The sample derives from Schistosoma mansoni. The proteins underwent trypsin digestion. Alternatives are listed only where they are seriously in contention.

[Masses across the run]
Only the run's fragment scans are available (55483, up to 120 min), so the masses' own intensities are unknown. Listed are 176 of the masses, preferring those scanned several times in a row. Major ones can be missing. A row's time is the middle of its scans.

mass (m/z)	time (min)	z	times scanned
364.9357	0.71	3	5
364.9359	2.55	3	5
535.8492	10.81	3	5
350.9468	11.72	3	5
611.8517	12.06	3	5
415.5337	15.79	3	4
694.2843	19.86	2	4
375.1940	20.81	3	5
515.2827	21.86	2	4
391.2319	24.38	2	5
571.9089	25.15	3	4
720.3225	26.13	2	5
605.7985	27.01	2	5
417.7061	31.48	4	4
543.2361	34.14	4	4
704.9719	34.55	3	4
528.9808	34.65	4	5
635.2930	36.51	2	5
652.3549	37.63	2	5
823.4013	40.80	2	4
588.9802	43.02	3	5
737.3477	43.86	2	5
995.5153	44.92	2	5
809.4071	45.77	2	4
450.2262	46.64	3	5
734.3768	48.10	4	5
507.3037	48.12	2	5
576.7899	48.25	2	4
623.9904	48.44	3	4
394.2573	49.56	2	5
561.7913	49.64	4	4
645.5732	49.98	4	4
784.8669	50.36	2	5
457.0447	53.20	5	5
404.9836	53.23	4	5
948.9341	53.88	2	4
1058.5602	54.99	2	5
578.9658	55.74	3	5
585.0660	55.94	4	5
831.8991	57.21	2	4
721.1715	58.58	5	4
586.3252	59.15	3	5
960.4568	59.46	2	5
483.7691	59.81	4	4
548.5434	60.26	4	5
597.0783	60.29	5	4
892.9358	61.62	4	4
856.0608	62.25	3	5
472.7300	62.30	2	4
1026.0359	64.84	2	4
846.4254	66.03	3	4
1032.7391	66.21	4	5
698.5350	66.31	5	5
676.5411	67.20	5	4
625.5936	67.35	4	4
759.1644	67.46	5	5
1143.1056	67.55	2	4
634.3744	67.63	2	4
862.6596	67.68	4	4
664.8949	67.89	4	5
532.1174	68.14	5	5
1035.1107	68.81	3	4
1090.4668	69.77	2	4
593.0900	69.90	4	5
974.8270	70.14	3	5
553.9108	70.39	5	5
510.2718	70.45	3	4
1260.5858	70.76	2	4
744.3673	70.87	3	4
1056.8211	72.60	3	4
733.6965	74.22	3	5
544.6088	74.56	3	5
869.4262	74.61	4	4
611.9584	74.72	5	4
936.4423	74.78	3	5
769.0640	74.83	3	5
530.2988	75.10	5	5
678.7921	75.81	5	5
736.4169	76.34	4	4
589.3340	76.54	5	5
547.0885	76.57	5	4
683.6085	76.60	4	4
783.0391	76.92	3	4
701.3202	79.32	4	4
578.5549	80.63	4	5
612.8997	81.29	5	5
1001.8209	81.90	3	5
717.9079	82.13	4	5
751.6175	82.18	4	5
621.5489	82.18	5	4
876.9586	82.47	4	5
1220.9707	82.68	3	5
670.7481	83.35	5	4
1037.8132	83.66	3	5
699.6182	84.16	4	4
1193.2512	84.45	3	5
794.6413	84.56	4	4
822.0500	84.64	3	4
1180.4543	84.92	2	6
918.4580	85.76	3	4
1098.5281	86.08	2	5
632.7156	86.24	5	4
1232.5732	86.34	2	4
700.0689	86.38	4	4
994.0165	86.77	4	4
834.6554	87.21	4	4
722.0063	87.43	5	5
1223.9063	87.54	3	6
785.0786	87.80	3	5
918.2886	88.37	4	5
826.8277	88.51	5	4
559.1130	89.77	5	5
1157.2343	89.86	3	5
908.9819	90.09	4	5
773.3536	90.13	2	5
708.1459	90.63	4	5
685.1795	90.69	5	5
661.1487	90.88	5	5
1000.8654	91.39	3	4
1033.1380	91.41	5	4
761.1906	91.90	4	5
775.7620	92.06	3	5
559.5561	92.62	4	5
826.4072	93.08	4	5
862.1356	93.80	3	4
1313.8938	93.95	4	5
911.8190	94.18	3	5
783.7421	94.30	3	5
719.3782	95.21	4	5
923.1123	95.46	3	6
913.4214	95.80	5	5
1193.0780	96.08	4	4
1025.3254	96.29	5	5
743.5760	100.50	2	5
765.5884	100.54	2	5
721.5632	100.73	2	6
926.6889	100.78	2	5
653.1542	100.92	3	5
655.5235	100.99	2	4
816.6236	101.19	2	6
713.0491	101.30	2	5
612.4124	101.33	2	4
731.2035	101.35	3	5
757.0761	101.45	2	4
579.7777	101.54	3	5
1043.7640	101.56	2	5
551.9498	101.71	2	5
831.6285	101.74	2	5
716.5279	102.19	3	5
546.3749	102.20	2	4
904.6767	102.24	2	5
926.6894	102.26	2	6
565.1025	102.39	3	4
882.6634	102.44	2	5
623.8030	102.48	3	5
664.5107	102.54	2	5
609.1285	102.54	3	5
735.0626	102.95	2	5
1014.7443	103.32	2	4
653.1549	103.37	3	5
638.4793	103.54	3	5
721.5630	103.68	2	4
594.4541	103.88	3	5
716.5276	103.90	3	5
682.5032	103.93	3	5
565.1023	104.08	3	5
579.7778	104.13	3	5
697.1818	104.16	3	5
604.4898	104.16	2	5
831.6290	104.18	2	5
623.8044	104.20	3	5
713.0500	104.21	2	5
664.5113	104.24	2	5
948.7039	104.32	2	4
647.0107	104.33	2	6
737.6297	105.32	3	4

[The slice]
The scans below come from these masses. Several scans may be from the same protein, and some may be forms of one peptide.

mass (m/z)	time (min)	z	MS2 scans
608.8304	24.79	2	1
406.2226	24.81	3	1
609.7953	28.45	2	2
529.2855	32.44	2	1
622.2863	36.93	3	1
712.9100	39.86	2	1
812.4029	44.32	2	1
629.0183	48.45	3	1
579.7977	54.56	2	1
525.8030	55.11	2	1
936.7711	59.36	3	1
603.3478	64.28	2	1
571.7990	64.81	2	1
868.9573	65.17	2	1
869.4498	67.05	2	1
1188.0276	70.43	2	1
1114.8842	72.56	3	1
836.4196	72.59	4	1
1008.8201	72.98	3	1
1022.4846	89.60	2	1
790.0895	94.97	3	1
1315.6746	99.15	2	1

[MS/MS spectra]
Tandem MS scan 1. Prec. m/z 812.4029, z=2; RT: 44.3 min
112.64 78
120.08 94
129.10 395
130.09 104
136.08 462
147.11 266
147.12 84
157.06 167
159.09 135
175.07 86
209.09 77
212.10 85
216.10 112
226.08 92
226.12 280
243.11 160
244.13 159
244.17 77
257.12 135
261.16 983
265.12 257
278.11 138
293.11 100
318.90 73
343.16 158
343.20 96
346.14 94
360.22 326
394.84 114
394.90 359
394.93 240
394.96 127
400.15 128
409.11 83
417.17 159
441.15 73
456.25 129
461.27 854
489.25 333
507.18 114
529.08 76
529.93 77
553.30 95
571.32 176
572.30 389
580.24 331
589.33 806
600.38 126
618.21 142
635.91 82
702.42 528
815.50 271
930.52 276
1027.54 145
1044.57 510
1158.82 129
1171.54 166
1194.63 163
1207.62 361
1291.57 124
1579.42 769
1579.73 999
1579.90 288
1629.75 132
Marked peaks: 129.10 y1-H2O; 130.09 y1-NH3; 136.08 Imm-Y; 147.11 y1; 157.06 b2-H2O; 175.07 b2; 216.10 internal-SQ; 243.11 internal-QN; 244.13 y2-NH3; 261.16 y2; 278.11 internal-NY; 343.16 internal-NDL; 343.20 y3-NH3; 360.22 y3; 400.15 b4-NH3; 417.17 b4; 456.25 internal-NDLI; 461.27 y4; 507.18 internal-NYND; 571.32 y5-H2O; 572.30 y5-NH3; 580.24 b5; 589.33 y5; 702.42 y6; 815.50 y7; 930.52 y8; 1027.54 y9-NH3; 1044.57 y9; 1207.62 y10
Match: SSQNYNDLIQTVNK
Probability: 99%

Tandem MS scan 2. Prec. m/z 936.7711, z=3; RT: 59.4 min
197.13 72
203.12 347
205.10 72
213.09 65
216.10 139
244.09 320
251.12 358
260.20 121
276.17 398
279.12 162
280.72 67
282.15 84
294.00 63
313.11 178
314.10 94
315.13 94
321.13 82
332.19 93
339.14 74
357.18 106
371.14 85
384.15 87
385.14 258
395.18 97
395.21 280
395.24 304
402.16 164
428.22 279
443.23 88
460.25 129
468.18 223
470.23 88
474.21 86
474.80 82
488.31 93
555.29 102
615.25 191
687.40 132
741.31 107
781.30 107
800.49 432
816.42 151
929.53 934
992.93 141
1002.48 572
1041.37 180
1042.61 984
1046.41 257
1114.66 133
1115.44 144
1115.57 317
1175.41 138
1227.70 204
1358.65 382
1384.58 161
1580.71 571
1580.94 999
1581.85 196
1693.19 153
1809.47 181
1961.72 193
Marked peaks: 260.20 y2; 315.13 internal-QAD; 321.13 b3-H2O; 339.14 b3; 428.22 internal-NALE; 468.18 b4; 488.31 y4; 615.25 b5; 687.40 y6; 800.49 y7; 929.53 y8; 1042.61 y9; 1046.41 b9; 1115.44 b10-H2O; 1227.70 y11
Match: NSHEFSTNESSETMNALELQADIIK
Probability: 99%

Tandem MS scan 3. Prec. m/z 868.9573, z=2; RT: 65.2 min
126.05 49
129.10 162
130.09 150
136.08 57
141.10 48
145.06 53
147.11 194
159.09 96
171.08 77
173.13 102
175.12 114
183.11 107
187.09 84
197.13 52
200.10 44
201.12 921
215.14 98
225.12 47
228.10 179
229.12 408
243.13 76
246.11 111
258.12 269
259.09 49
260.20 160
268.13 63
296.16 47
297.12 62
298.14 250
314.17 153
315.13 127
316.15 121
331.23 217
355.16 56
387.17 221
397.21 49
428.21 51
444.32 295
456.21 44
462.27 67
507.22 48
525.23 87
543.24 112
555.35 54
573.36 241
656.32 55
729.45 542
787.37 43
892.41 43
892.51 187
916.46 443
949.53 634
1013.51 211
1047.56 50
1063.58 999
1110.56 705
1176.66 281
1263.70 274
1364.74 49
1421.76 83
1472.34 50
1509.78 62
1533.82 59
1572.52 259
Marked peaks: 129.10 y1-H2O; 130.09 y1-NH3; 136.08 Imm-Y; 145.06 internal-SG; 147.11 y1; 201.12 a2; 215.14 internal-EL-CO; 225.12 internal-EL-H2O; 228.10 internal-SGT-H2O; 229.12 b2; 243.13 internal-EL; 246.11 internal-SGT; 260.20 y2; 296.16 internal-ELA-H2O; 298.14 b3-H2O; 314.17 internal-ELA; 316.15 b3; 331.23 y3; 355.16 b4-H2O; 444.32 y4; 456.21 b5-H2O; 543.24 b6-H2O; 555.35 y5-H2O; 573.36 y5; 656.32 b7-H2O; 729.45 y7; 892.51 y8; 949.53 y9; 1063.58 y10; 1176.66 y11; 1263.70 y12; 1364.74 y13; 1421.76 y14
Match: DLSGTSLNGYGVELALK
Probability: 99%
Further peaks fit a co-eluting peptide: AWELEPPPPEMPAFK (2+), giving 258.12 b2; 387.17 b3; 462.27 y4; 916.46 y8; 1013.51 y9; 1110.56 y10

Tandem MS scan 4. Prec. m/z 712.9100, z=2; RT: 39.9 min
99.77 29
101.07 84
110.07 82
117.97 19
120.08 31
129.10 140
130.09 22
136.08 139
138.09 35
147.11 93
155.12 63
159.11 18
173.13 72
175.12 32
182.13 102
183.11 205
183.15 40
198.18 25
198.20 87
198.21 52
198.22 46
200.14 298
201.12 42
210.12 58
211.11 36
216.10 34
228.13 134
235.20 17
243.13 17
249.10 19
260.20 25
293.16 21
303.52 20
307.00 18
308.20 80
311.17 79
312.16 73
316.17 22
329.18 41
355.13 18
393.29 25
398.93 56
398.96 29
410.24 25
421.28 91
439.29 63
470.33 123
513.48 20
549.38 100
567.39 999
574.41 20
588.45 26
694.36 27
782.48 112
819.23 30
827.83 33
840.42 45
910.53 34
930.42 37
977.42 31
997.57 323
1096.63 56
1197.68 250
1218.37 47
Marked peaks: 101.07 a1; 129.10 y1-H2O; 130.09 y1-NH3; 147.11 y1; 173.13 internal-VT-CO; 183.11 internal-VT-H2O; 200.14 a2; 201.12 internal-VT; 210.12 b2-H2O; 211.11 b2-NH3; 216.10 internal-SQ; 228.13 b2; 260.20 y2; 308.20 internal-PPL; 311.17 b3-H2O; 312.16 b3-NH3; 329.18 b3; 410.24 b4-H2O; 421.28 internal-PPLL; 470.33 y4; 567.39 y5; 782.48 y7; 840.42 b8-H2O; 910.53 y8; 997.57 y9; 1096.63 y10; 1197.68 y11
Match: QVTVSQSQPPLLK
Probability: 99%

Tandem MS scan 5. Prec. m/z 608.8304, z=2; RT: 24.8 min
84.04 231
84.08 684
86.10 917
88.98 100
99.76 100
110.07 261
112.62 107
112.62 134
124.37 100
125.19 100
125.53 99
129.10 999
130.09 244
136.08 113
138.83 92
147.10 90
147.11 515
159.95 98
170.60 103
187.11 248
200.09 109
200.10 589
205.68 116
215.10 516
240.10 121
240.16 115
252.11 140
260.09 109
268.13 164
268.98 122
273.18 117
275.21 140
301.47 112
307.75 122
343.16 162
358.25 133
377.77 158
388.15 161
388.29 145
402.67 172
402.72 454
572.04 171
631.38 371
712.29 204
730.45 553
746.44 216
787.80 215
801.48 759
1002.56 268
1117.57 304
Marked peaks: 84.04 Imm-E-H2O; 84.08 Imm-K-NH3; 86.10 Imm-L/I; 129.10 y1-H2O; 130.09 y1-NH3; 147.11 y1; 187.11 a2; 215.10 b2; 275.21 y2; 343.16 internal-VNE; 388.15 internal-DSNA; 388.29 y3; 631.38 y5; 730.45 y6; 801.48 y7; 1002.56 y9; 1117.57 y10
Match: VDSNAVNELKK
Probability: 99%

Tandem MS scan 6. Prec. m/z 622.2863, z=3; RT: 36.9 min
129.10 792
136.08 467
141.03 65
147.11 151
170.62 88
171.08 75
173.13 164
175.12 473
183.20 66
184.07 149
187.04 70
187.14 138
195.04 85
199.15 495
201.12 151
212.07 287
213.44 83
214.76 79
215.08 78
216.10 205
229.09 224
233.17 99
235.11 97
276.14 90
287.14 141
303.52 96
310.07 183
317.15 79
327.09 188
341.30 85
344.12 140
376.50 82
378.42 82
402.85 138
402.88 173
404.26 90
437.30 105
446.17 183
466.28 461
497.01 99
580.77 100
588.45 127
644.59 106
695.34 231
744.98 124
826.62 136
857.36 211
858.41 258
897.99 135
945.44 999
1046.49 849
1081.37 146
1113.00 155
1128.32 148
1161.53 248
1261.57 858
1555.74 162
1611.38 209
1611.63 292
Marked peaks: 136.08 Imm-Y; 175.12 y1; 212.07 b2-NH3; 216.10 internal-TN; 229.09 b2; 317.15 internal-TNT; 327.09 b3-NH3; 344.12 b3; 466.28 y3; 580.77 y9++; 695.34 y5; 858.41 y6; 945.44 y7; 1046.49 y8; 1261.57 y10
Match: NNDFITNTSYNDKYR
Probability: 99%

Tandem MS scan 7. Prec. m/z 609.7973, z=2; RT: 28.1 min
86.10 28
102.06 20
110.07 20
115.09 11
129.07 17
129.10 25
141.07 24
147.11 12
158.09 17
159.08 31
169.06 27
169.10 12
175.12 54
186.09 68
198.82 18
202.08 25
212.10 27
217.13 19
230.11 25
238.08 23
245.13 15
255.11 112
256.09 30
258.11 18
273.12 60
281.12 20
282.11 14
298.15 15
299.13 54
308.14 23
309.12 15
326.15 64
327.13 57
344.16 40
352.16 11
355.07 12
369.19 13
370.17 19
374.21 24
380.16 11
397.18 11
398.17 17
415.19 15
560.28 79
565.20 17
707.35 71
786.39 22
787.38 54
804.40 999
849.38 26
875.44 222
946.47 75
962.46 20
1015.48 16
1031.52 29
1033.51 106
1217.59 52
Marked peaks: 102.06 Imm-E; 141.07 internal-SA-H2O; 158.09 a2; 159.08 internal-SA; 169.06 b2-NH3; 169.10 internal-AP; 175.12 y1; 186.09 b2; 202.08 internal-NS; 212.10 internal-SAA-H2O; 230.11 internal-SAA; 245.13 a3; 255.11 b3-H2O; 256.09 b3-NH3; 258.11 internal-EQ; 273.12 b3; 326.15 b4-H2O; 327.13 b4-NH3; 344.16 b4; 374.21 y3; 397.18 b5-H2O; 398.17 b5-NH3; 415.19 b5; 560.28 y5; 707.35 y6; 786.39 y7-H2O; 787.38 y7-NH3; 804.40 y7; 875.44 y8; 946.47 y9; 1033.51 y10
Match: ANSAAPFGEQAR
Probability: 99%

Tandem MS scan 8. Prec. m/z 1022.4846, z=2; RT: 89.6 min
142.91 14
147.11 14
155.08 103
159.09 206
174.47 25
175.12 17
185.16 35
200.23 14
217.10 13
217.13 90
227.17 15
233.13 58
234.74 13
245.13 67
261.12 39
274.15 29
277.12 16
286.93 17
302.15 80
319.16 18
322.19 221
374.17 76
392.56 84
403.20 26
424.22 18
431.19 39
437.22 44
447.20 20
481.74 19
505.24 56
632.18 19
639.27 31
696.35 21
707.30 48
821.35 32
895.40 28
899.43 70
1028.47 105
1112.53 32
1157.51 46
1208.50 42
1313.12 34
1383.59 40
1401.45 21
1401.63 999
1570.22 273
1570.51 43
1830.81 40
Marked peaks: 155.08 internal-GP; 175.12 y1; 185.16 a2; 217.13 internal-PF-CO; 245.13 internal-PF; 277.12 internal-FE; 302.15 internal-GPF; 322.19 y2; 374.17 internal-PFE; 431.19 internal-GPFE; 437.22 y3; 639.27 y5; 899.43 y7; 1028.47 y8; 1157.51 y9; 1401.63 y11
Match: IVGPFEPFEEFLSDDFR
Probability: 99%

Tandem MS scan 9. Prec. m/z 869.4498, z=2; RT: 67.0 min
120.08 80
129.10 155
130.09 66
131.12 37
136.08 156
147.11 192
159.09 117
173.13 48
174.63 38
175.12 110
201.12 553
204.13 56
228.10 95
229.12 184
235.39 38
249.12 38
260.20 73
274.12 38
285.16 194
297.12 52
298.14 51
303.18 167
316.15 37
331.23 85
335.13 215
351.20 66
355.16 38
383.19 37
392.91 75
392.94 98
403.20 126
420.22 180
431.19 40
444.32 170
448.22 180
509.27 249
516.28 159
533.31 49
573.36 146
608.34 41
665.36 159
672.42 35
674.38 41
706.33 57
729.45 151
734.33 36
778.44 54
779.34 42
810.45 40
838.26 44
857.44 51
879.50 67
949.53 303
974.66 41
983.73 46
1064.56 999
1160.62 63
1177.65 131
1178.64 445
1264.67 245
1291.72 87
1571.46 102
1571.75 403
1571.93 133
Against scan 3, the neutral mass is about 0.98 Da heavier. Recurring here: that scan's b3, y1, y2, y3, y4, y5, y7 and y9. Moved by the same mass: that scan's y10 to 1064.56, y11 to 1177.65, y12 to 1264.67.
Marked peaks: 129.10 y1-H2O; 130.09 y1-NH3; 136.08 Imm-Y; 147.11 y1; 201.12 a2; 229.12 b2; 260.20 y2; 298.14 b3-H2O; 316.15 b3; 331.23 y3; 355.16 b4-H2O; 444.32 y4; 573.36 y5; 729.45 y7; 949.53 y9; 1064.56 y10; 1160.62 y11-NH3; 1177.65 y11; 1264.67 y12
Match: DLSGTSLN[+0.9840]GYGVELALK
Probability: 99%

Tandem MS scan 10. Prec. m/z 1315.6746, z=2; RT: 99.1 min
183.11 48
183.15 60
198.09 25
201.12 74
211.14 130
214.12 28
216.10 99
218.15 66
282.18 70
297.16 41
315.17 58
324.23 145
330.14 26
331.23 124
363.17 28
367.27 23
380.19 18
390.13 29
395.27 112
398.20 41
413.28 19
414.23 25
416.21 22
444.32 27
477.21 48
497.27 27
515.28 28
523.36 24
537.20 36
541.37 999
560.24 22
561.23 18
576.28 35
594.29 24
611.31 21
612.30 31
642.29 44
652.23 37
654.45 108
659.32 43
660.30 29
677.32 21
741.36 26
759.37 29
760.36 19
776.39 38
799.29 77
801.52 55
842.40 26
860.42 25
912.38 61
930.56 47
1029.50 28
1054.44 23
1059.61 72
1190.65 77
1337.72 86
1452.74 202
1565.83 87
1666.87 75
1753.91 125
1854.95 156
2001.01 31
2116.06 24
Marked peaks: 183.11 b2-H2O; 183.15 internal-IP-CO; 198.09 internal-NT-H2O; 201.12 b2; 211.14 internal-IP; 214.12 internal-VN; 216.10 internal-NT; 218.15 y2; 282.18 b3-H2O; 297.16 internal-TVN-H2O; 315.17 internal-TVN; 324.23 internal-IPL; 330.14 internal-NTN; 331.23 y3; 363.17 internal-TNF; 390.13 internal-MEE; 395.27 internal-PLLA; 414.23 b4; 416.21 internal-TVNT; 444.32 y4; 477.21 internal-NTNF; 497.27 b5-H2O; 515.28 b5; 537.20 internal-FMEE; 541.37 y5; 611.31 b6-H2O; 612.30 b6-NH3; 654.45 y6; 759.37 b7-NH3; 776.39 b7; 801.52 y7; 860.42 b8-NH3; 930.56 y8; 1059.61 y9; 1190.65 y10; 1337.72 y11; 1452.74 y12; 1565.83 y13; 1666.87 y14; 1753.91 y15; 1854.95 y16; 2116.06 y18
Match: VTVNTNFTSTIDFMEEFIPLLAK
Probability: 99%

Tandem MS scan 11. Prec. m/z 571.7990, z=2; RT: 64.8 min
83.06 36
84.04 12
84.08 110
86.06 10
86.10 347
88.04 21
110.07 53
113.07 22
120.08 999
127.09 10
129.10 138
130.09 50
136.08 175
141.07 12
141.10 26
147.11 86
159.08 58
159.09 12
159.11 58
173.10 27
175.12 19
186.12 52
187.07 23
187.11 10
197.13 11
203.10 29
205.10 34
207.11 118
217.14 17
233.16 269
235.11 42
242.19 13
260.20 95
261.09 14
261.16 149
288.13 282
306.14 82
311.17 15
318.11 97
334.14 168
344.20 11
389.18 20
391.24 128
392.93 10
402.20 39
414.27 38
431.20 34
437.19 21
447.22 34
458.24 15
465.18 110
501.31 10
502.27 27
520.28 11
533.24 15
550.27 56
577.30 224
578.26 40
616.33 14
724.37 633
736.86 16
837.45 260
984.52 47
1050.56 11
Marked peaks: 84.04 Imm-E-H2O; 84.08 Imm-K-NH3; 86.10 Imm-L/I; 120.08 Imm-F; 129.10 y1-H2O; 130.09 y1-NH3; 141.07 b2-H2O; 147.11 y1; 159.08 b2; 187.07 internal-GE; 205.10 internal-FG; 207.11 internal-SF-CO; 233.16 internal-FI-CO; 235.11 internal-SF; 242.19 y2-H2O; 260.20 y2; 261.09 internal-EM; 261.16 internal-FI; 288.13 b3-H2O; 306.14 b3; 318.11 internal-GEM; 334.14 internal-FGE; 391.24 y3; 431.20 internal-GEML; 447.22 internal-IFGE; 465.18 internal-FGEM; 502.27 y4-H2O; 520.28 y4; 577.30 y5; 724.37 y6; 837.45 y7; 984.52 y8
Match: ASFIFGEMLK
Probability: 99%

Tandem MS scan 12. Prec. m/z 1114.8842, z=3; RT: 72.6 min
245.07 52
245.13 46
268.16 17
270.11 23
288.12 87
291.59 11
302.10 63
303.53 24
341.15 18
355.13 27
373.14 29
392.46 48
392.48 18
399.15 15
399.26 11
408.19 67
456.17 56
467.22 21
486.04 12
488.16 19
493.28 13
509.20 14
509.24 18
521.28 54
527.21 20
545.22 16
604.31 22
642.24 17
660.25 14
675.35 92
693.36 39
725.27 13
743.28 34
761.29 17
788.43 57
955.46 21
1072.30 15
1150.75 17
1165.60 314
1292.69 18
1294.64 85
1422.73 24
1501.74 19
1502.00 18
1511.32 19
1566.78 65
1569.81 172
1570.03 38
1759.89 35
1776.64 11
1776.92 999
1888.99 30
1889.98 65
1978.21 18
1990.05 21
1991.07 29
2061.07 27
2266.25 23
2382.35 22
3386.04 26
Marked peaks: 245.07 internal-DE; 245.13 internal-PF; 268.16 internal-PIG; 270.11 b3-H2O; 288.12 b3; 302.10 internal-DEG; 373.14 internal-ADEG; 399.15 b4-H2O; 408.19 internal-PFY; 456.17 b5-H2O; 467.22 y3; 509.24 internal-TPFY; 521.28 internal-PFYL; 527.21 b6-H2O; 545.22 b6; 642.24 b7-H2O; 660.25 b7; 693.36 internal-PFYLAT; 743.28 b8-H2O; 761.29 b8; 955.46 y7; 1165.60 y9; 1294.64 y10; 1422.73 y11; 1566.78 y13; 1759.89 y15-NH3; 1776.92 y15; 1991.07 y17
Match: TADEGADTPFYLATLPIGSKEPINQFVYER
Probability: 90%

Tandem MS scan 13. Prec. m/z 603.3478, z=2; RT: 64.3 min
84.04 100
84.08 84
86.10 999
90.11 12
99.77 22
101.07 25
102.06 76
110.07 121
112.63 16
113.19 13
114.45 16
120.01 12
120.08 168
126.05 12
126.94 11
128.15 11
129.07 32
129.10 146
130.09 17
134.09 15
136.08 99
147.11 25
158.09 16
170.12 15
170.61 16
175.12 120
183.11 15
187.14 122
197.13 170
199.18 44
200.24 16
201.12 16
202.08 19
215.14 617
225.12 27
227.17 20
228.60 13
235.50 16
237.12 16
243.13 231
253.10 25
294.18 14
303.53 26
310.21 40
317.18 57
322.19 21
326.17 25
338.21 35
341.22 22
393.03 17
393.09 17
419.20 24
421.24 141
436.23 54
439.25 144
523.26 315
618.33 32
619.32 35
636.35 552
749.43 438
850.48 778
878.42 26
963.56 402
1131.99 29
Marked peaks: 84.04 Imm-E-H2O; 86.10 Imm-L/I; 102.06 a1; 120.08 Imm-F; 158.09 y1-NH3; 175.12 y1; 183.11 internal-IS-H2O; 199.18 internal-II-CO; 201.12 internal-IS; 202.08 internal-SN; 215.14 a2; 225.12 b2-H2O; 227.17 internal-II; 243.13 b2; 322.19 y2; 338.21 b3-H2O; 419.20 y3-NH3; 436.23 y3; 439.25 b4-H2O; 523.26 y4; 618.33 y5-H2O; 619.32 y5-NH3; 636.35 y5; 749.43 y6; 850.48 y7; 963.56 y8
Match: EIITLISNFR
Probability: 99%

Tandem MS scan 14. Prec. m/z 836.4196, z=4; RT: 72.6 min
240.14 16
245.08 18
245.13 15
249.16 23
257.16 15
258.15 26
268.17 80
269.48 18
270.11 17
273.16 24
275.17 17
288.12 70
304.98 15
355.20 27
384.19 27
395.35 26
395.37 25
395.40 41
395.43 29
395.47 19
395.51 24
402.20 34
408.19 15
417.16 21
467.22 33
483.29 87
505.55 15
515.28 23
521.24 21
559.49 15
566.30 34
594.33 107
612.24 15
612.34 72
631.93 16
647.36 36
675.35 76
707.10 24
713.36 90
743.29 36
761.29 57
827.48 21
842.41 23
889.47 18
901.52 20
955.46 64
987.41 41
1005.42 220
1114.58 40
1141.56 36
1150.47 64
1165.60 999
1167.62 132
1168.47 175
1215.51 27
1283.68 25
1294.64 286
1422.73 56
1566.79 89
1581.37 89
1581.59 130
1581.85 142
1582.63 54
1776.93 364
Same neutral mass as scan 12, in a different charge state and at about the same time. The peaks in common include that scan's b8, y3, y7, y9, y10, y11, y13 and y15.
Marked peaks: 240.14 internal-KE-H2O; 245.08 internal-DE; 245.13 internal-PF; 258.15 internal-KE; 268.17 internal-PIG; 270.11 b3-H2O; 273.16 internal-GSK; 288.12 b3; 355.20 internal-KEP; 402.20 internal-GSKE; 408.19 internal-PFY; 417.16 b4; 467.22 y3; 483.29 internal-PIGSK; 566.30 y4; 612.34 internal-PIGSKE; 713.36 y5; 743.29 b8-H2O; 761.29 b8; 955.46 y7; 987.41 b10-H2O; 1005.42 b10; 1150.47 b11-H2O; 1165.60 y9; 1168.47 b11; 1294.64 y10; 1422.73 y11; 1566.79 y13; 1776.93 y15
Match: TADEGADTPFYLATLPIGSKEPINQFVYER
Probability: 90%

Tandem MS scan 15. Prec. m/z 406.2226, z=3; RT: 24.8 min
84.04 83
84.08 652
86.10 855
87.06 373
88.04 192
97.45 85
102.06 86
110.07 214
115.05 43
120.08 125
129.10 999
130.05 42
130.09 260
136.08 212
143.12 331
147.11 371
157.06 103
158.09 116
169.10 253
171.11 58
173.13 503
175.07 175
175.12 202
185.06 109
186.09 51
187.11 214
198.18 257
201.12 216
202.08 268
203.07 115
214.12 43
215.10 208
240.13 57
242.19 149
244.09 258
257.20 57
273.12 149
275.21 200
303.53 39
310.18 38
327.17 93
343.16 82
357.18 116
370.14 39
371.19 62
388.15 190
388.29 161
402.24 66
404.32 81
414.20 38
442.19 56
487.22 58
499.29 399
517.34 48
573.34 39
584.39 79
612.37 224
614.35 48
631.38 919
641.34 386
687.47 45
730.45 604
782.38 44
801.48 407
Same neutral mass as scan 5, in a different charge state and at about the same time. Recurring here: that scan's b2, y1, y2, y3, y5, y6 and y7.
Marked peaks: 84.04 Imm-E-H2O; 84.08 Imm-K-NH3; 86.10 Imm-L/I; 87.06 Imm-N; 88.04 Imm-D; 102.06 Imm-E; 129.10 y1-H2O; 130.09 y1-NH3; 147.11 y1; 187.11 a2; 215.10 b2; 257.20 y2-H2O; 273.12 internal-SNA; 275.21 y2; 343.16 internal-VNE; 357.18 internal-NEL; 388.15 internal-DSNA; 388.29 y3; 414.20 internal-AVNE; 487.22 b5; 517.34 y4; 614.35 y5-NH3; 631.38 y5; 730.45 y6; 801.48 y7
Match: VDSNAVNELKK
Probability: 99%

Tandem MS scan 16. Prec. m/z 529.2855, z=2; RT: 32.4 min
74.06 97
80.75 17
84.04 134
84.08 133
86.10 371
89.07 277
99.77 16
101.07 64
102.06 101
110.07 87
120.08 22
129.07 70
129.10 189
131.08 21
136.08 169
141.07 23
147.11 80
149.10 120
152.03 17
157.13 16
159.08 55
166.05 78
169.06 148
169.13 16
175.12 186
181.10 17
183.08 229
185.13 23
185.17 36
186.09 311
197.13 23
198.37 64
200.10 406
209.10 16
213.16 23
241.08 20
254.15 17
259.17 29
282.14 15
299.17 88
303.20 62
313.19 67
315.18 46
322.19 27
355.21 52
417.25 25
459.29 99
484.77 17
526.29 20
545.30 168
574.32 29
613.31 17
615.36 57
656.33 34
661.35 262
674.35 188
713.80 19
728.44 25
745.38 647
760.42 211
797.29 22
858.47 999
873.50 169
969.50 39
Marked peaks: 84.04 Imm-E-H2O; 86.10 Imm-L/I; 101.07 Imm-Q; 102.06 Imm-E; 157.13 internal-LA-CO; 175.12 y1; 183.08 b2-NH3; 185.13 internal-LA; 200.10 b2; 313.19 b3; 417.25 y3; 484.77 y8-H2O++; 545.30 y4; 656.33 y5-H2O; 674.35 y5; 745.38 y6; 858.47 y7; 969.50 y8-NH3
Match: AQLAEQLER
Probability: 99%

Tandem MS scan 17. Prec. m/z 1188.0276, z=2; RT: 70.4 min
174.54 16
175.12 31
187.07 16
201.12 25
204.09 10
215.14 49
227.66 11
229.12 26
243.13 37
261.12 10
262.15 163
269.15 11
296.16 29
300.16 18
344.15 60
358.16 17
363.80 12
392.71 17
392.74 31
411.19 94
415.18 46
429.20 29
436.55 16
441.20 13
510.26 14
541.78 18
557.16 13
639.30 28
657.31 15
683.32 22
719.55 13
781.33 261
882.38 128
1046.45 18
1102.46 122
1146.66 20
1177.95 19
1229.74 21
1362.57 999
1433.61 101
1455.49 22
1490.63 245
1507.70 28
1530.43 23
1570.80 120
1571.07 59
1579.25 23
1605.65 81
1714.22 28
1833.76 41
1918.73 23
Marked peaks: 175.12 y1; 187.07 internal-AD; 201.12 internal-DL-CO; 215.14 a2; 229.12 internal-DL; 243.13 b2; 261.12 internal-PY; 262.15 y2; 296.16 b3-H2O; 300.16 internal-LAD; 344.15 internal-DLD; 411.19 b4-H2O; 415.18 internal-ADLD; 429.20 b4; 639.30 b6-H2O; 657.31 b6; 781.33 y6; 882.38 y7; 1102.46 y9; 1362.57 y11; 1433.61 y12; 1490.63 y13; 1605.65 y14; 1833.76 y16
Match: ELADLDLDGAPYGYTPFC[+57.0215]DSR
Probability: 99%

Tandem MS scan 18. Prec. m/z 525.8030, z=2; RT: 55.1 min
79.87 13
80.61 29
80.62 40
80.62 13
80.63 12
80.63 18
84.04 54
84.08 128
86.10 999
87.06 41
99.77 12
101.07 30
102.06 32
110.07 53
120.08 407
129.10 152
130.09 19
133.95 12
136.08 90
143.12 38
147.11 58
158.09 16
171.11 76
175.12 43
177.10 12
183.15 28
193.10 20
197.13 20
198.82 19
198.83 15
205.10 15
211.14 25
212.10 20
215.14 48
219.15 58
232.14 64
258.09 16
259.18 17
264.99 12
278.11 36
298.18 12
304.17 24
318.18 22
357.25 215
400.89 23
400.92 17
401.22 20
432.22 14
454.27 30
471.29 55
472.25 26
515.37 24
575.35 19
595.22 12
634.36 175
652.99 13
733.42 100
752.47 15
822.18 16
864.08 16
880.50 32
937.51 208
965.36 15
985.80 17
Marked peaks: 84.08 Imm-K-NH3; 86.10 Imm-L/I; 87.06 Imm-N; 120.08 Imm-F; 129.10 y1-H2O; 130.09 y1-NH3; 136.08 Imm-Y; 143.12 a2; 147.11 y1; 171.11 b2; 177.10 internal-GF-CO; 183.15 internal-PL-CO; 205.10 internal-GF; 211.14 internal-PL; 212.10 internal-NP; 278.11 internal-YN; 304.17 internal-GFV; 318.18 b3; 357.25 y3; 454.27 y4-NH3; 471.29 y4; 634.36 y5; 733.42 y6; 880.50 y7; 937.51 y8
Match: IGFVYNPLK
Probability: 99%

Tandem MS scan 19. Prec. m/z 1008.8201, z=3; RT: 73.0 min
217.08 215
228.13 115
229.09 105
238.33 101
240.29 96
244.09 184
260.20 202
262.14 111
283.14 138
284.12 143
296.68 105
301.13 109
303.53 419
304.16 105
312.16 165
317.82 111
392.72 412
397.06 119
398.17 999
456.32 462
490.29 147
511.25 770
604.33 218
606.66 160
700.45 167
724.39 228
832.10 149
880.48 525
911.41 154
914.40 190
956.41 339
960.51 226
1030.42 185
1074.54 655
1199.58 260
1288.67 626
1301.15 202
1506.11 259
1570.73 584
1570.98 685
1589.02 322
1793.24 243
Marked peaks: 217.08 b2; 260.20 y2; 312.16 b3-H2O; 490.29 y4; 604.33 y5; 960.51 y8; 1074.54 y9; 1288.67 y11
Match: DTLNSGGQLLTSEQYETLNNELNETLK
Probability: 90%

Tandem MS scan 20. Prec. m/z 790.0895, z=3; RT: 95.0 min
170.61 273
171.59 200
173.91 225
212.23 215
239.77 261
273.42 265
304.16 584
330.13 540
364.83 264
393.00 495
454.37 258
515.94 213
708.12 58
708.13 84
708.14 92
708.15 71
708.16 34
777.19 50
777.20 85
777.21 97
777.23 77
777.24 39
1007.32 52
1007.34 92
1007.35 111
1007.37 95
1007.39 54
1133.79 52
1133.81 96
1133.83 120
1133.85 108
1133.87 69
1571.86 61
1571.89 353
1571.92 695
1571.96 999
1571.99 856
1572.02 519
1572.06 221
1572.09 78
Marked peaks: none made
Match: no reliable match

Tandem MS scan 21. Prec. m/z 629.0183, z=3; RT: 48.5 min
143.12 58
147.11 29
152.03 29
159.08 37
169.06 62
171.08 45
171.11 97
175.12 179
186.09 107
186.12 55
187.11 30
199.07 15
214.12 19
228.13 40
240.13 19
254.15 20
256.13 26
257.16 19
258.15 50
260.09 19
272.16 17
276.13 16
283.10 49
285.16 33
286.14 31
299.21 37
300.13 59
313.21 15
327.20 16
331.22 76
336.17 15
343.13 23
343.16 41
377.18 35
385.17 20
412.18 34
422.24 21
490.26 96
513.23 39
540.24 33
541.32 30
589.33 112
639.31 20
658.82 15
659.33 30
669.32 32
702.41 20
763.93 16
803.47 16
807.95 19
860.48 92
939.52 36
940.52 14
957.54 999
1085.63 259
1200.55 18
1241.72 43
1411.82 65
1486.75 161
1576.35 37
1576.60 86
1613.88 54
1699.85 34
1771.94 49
Marked peaks: 143.12 a2; 159.08 internal-GT; 171.11 b2; 175.12 y1; 228.13 internal-GLG; 254.15 b3-H2O; 256.13 internal-PGT; 260.09 internal-SDG; 272.16 b3; 286.14 internal-DGL; 327.20 internal-GLGV; 343.16 internal-DGLG; 377.18 y3; 490.26 y4; 513.23 b6-H2O; 589.33 y5; 702.41 y6; 763.93 y15++; 803.47 y7; 860.48 y8; 939.52 y9-H2O; 940.52 y9-NH3; 957.54 y9; 1085.63 y10; 1241.72 y12; 1411.82 y14; 1613.88 y16; 1771.94 y18
Match: LGTSDGLGVKPGTIVLSDR
Probability: 99%

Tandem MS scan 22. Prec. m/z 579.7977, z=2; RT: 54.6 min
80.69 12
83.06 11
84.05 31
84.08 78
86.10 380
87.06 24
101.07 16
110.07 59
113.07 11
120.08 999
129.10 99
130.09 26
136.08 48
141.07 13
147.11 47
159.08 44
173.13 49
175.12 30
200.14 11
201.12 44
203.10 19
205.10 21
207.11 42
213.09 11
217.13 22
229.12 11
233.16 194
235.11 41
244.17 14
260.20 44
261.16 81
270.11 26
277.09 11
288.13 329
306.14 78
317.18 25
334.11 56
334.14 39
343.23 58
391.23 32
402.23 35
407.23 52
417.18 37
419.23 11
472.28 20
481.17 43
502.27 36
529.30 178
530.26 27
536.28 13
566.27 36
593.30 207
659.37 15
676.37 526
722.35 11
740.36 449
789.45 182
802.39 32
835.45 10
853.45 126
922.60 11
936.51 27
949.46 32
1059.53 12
Compared with scan 11, this peptide measures about 16.00 Da heavier. The peaks in common include that scan's b2, b3, y1 and y2. Shifted by that mass: scan 11's y3 to 407.23, y4 to 536.28, y5 to 593.30, y6 to 740.36, y7 to 853.45.
Marked peaks: 84.05 Imm-E-H2O; 84.08 Imm-K-NH3; 86.10 Imm-L/I; 120.08 Imm-F; 129.10 y1-H2O; 130.09 y1-NH3; 141.07 b2-H2O; 147.11 y1; 159.08 b2; 205.10 internal-FG; 207.11 internal-SF-CO; 233.16 internal-FI-CO; 235.11 internal-SF; 260.20 y2; 261.16 internal-FI; 277.09 internal-EM[+15.9949]; 288.13 b3-H2O; 306.14 b3; 334.11 internal-GEM[+15.9949]; 334.14 internal-FGE; 343.23 y3-CH4SO; 391.23 a4; 407.23 y3; 419.23 b4; 472.28 y4-CH4SO; 481.17 internal-FGEM[+15.9949]; 529.30 y5-CH4SO; 536.28 y4; 593.30 y5; 676.37 y6-CH4SO; 722.35 y6-H2O; 740.36 y6; 789.45 y7-CH4SO; 835.45 y7-H2O; 853.45 y7; 936.51 y8-CH4SO
Match: ASFIFGEM[+15.9949]LK
Probability: 99%
Further peaks fit a co-eluting peptide: LPFGDLDPTGK (2+), giving 402.23 y4; 530.26 b5; 802.39 y8; 949.46 y9

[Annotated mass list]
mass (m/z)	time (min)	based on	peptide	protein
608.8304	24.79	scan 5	VDSNAVNELKK	UPPB
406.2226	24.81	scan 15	VDSNAVNELKK	UPPB
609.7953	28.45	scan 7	ANSAAPFGEQAR	carbonyl reductase (NADPH) (G4VQT7)
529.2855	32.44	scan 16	AQLAEQLER	Trichohyalin (A0A5K4FGZ9)
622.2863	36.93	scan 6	NNDFITNTSYNDKYR	Trichohyalin (A0A5K4FGZ9)
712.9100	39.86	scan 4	QVTVSQSQPPLLK	Trichohyalin (A0A5K4FGZ9)
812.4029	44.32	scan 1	SSQNYNDLIQTVNK	Trichohyalin (A0A5K4FGZ9)
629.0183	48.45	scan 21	LGTSDGLGVKPGTIVLSDR	UPPB
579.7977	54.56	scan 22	ASFIFGEM[+15.9949]LK	carbonyl reductase (NADPH) (G4VQT7)
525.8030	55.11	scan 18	IGFVYNPLK	Putative udp-glucose glycoprotein:glucosyltransferase (A0A3Q0KM82)
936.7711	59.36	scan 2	NSHEFSTNESSETMNALELQADIIK	Trichohyalin (A0A5K4FGZ9)
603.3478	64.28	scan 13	EIITLISNFR	Putative udp-glucose glycoprotein:glucosyltransferase (A0A3Q0KM82)
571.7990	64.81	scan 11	ASFIFGEMLK	carbonyl reductase (NADPH) (G4VQT7)
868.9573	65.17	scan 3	DLSGTSLNGYGVELALK	Putative udp-glucose glycoprotein:glucosyltransferase (A0A3Q0KM82)
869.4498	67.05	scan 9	DLSGTSLN[+0.9840]GYGVELALK	Putative udp-glucose glycoprotein:glucosyltransferase (A0A3Q0KM82)
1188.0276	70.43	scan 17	ELADLDLDGAPYGYTPFC[+57.0215]DSR	Putative udp-glucose glycoprotein:glucosyltransferase (A0A3Q0KM82)
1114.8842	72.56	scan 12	TADEGADTPFYLATLPIGSKEPINQFVYER	carbonyl reductase (NADPH) (G4VQT7)
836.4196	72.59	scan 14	TADEGADTPFYLATLPIGSKEPINQFVYER	carbonyl reductase (NADPH) (G4VQT7)
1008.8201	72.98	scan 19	DTLNSGGQLLTSEQYETLNNELNETLK	Trichohyalin (A0A5K4FGZ9)
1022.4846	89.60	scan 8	IVGPFEPFEEFLSDDFR	Putative udp-glucose glycoprotein:glucosyltransferase (A0A3Q0KM82)
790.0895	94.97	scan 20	unassigned	-
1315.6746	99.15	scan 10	VTVNTNFTSTIDFMEEFIPLLAK	carbonyl reductase (NADPH) (G4VQT7)

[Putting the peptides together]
- Scans 1, 2, 4, 6, 16 and 19: 6 peptides of Trichohyalin (A0A5K4FGZ9). These scans cover residues 318-326, 387-399, 477-503, 530-543, 743-767 and 861-875 of its 1144 residues.
- Scans 3, 8, 9, 13, 17 and 18: 5 peptides of Putative udp-glucose glycoprotein:glucosyltransferase (A0A3Q0KM82). These scans cover residues 253-269, 883-891, 1017-1033, 1340-1349 and 1538-1558 of its 1746 residues.
- Scans 5, 15 and 21: 2 peptides of Inactive uridine phosphorylase B (UPPB, G4VGH9). These scans cover residues 122-140 and 165-175 of its 296 residues.
- Scans 7, 10, 11, 12, 14 and 22: 4 peptides of carbonyl reductase (NADPH) (G4VQT7). These scans cover residues 98-132, 204-213 and 241-270 of its 277 residues.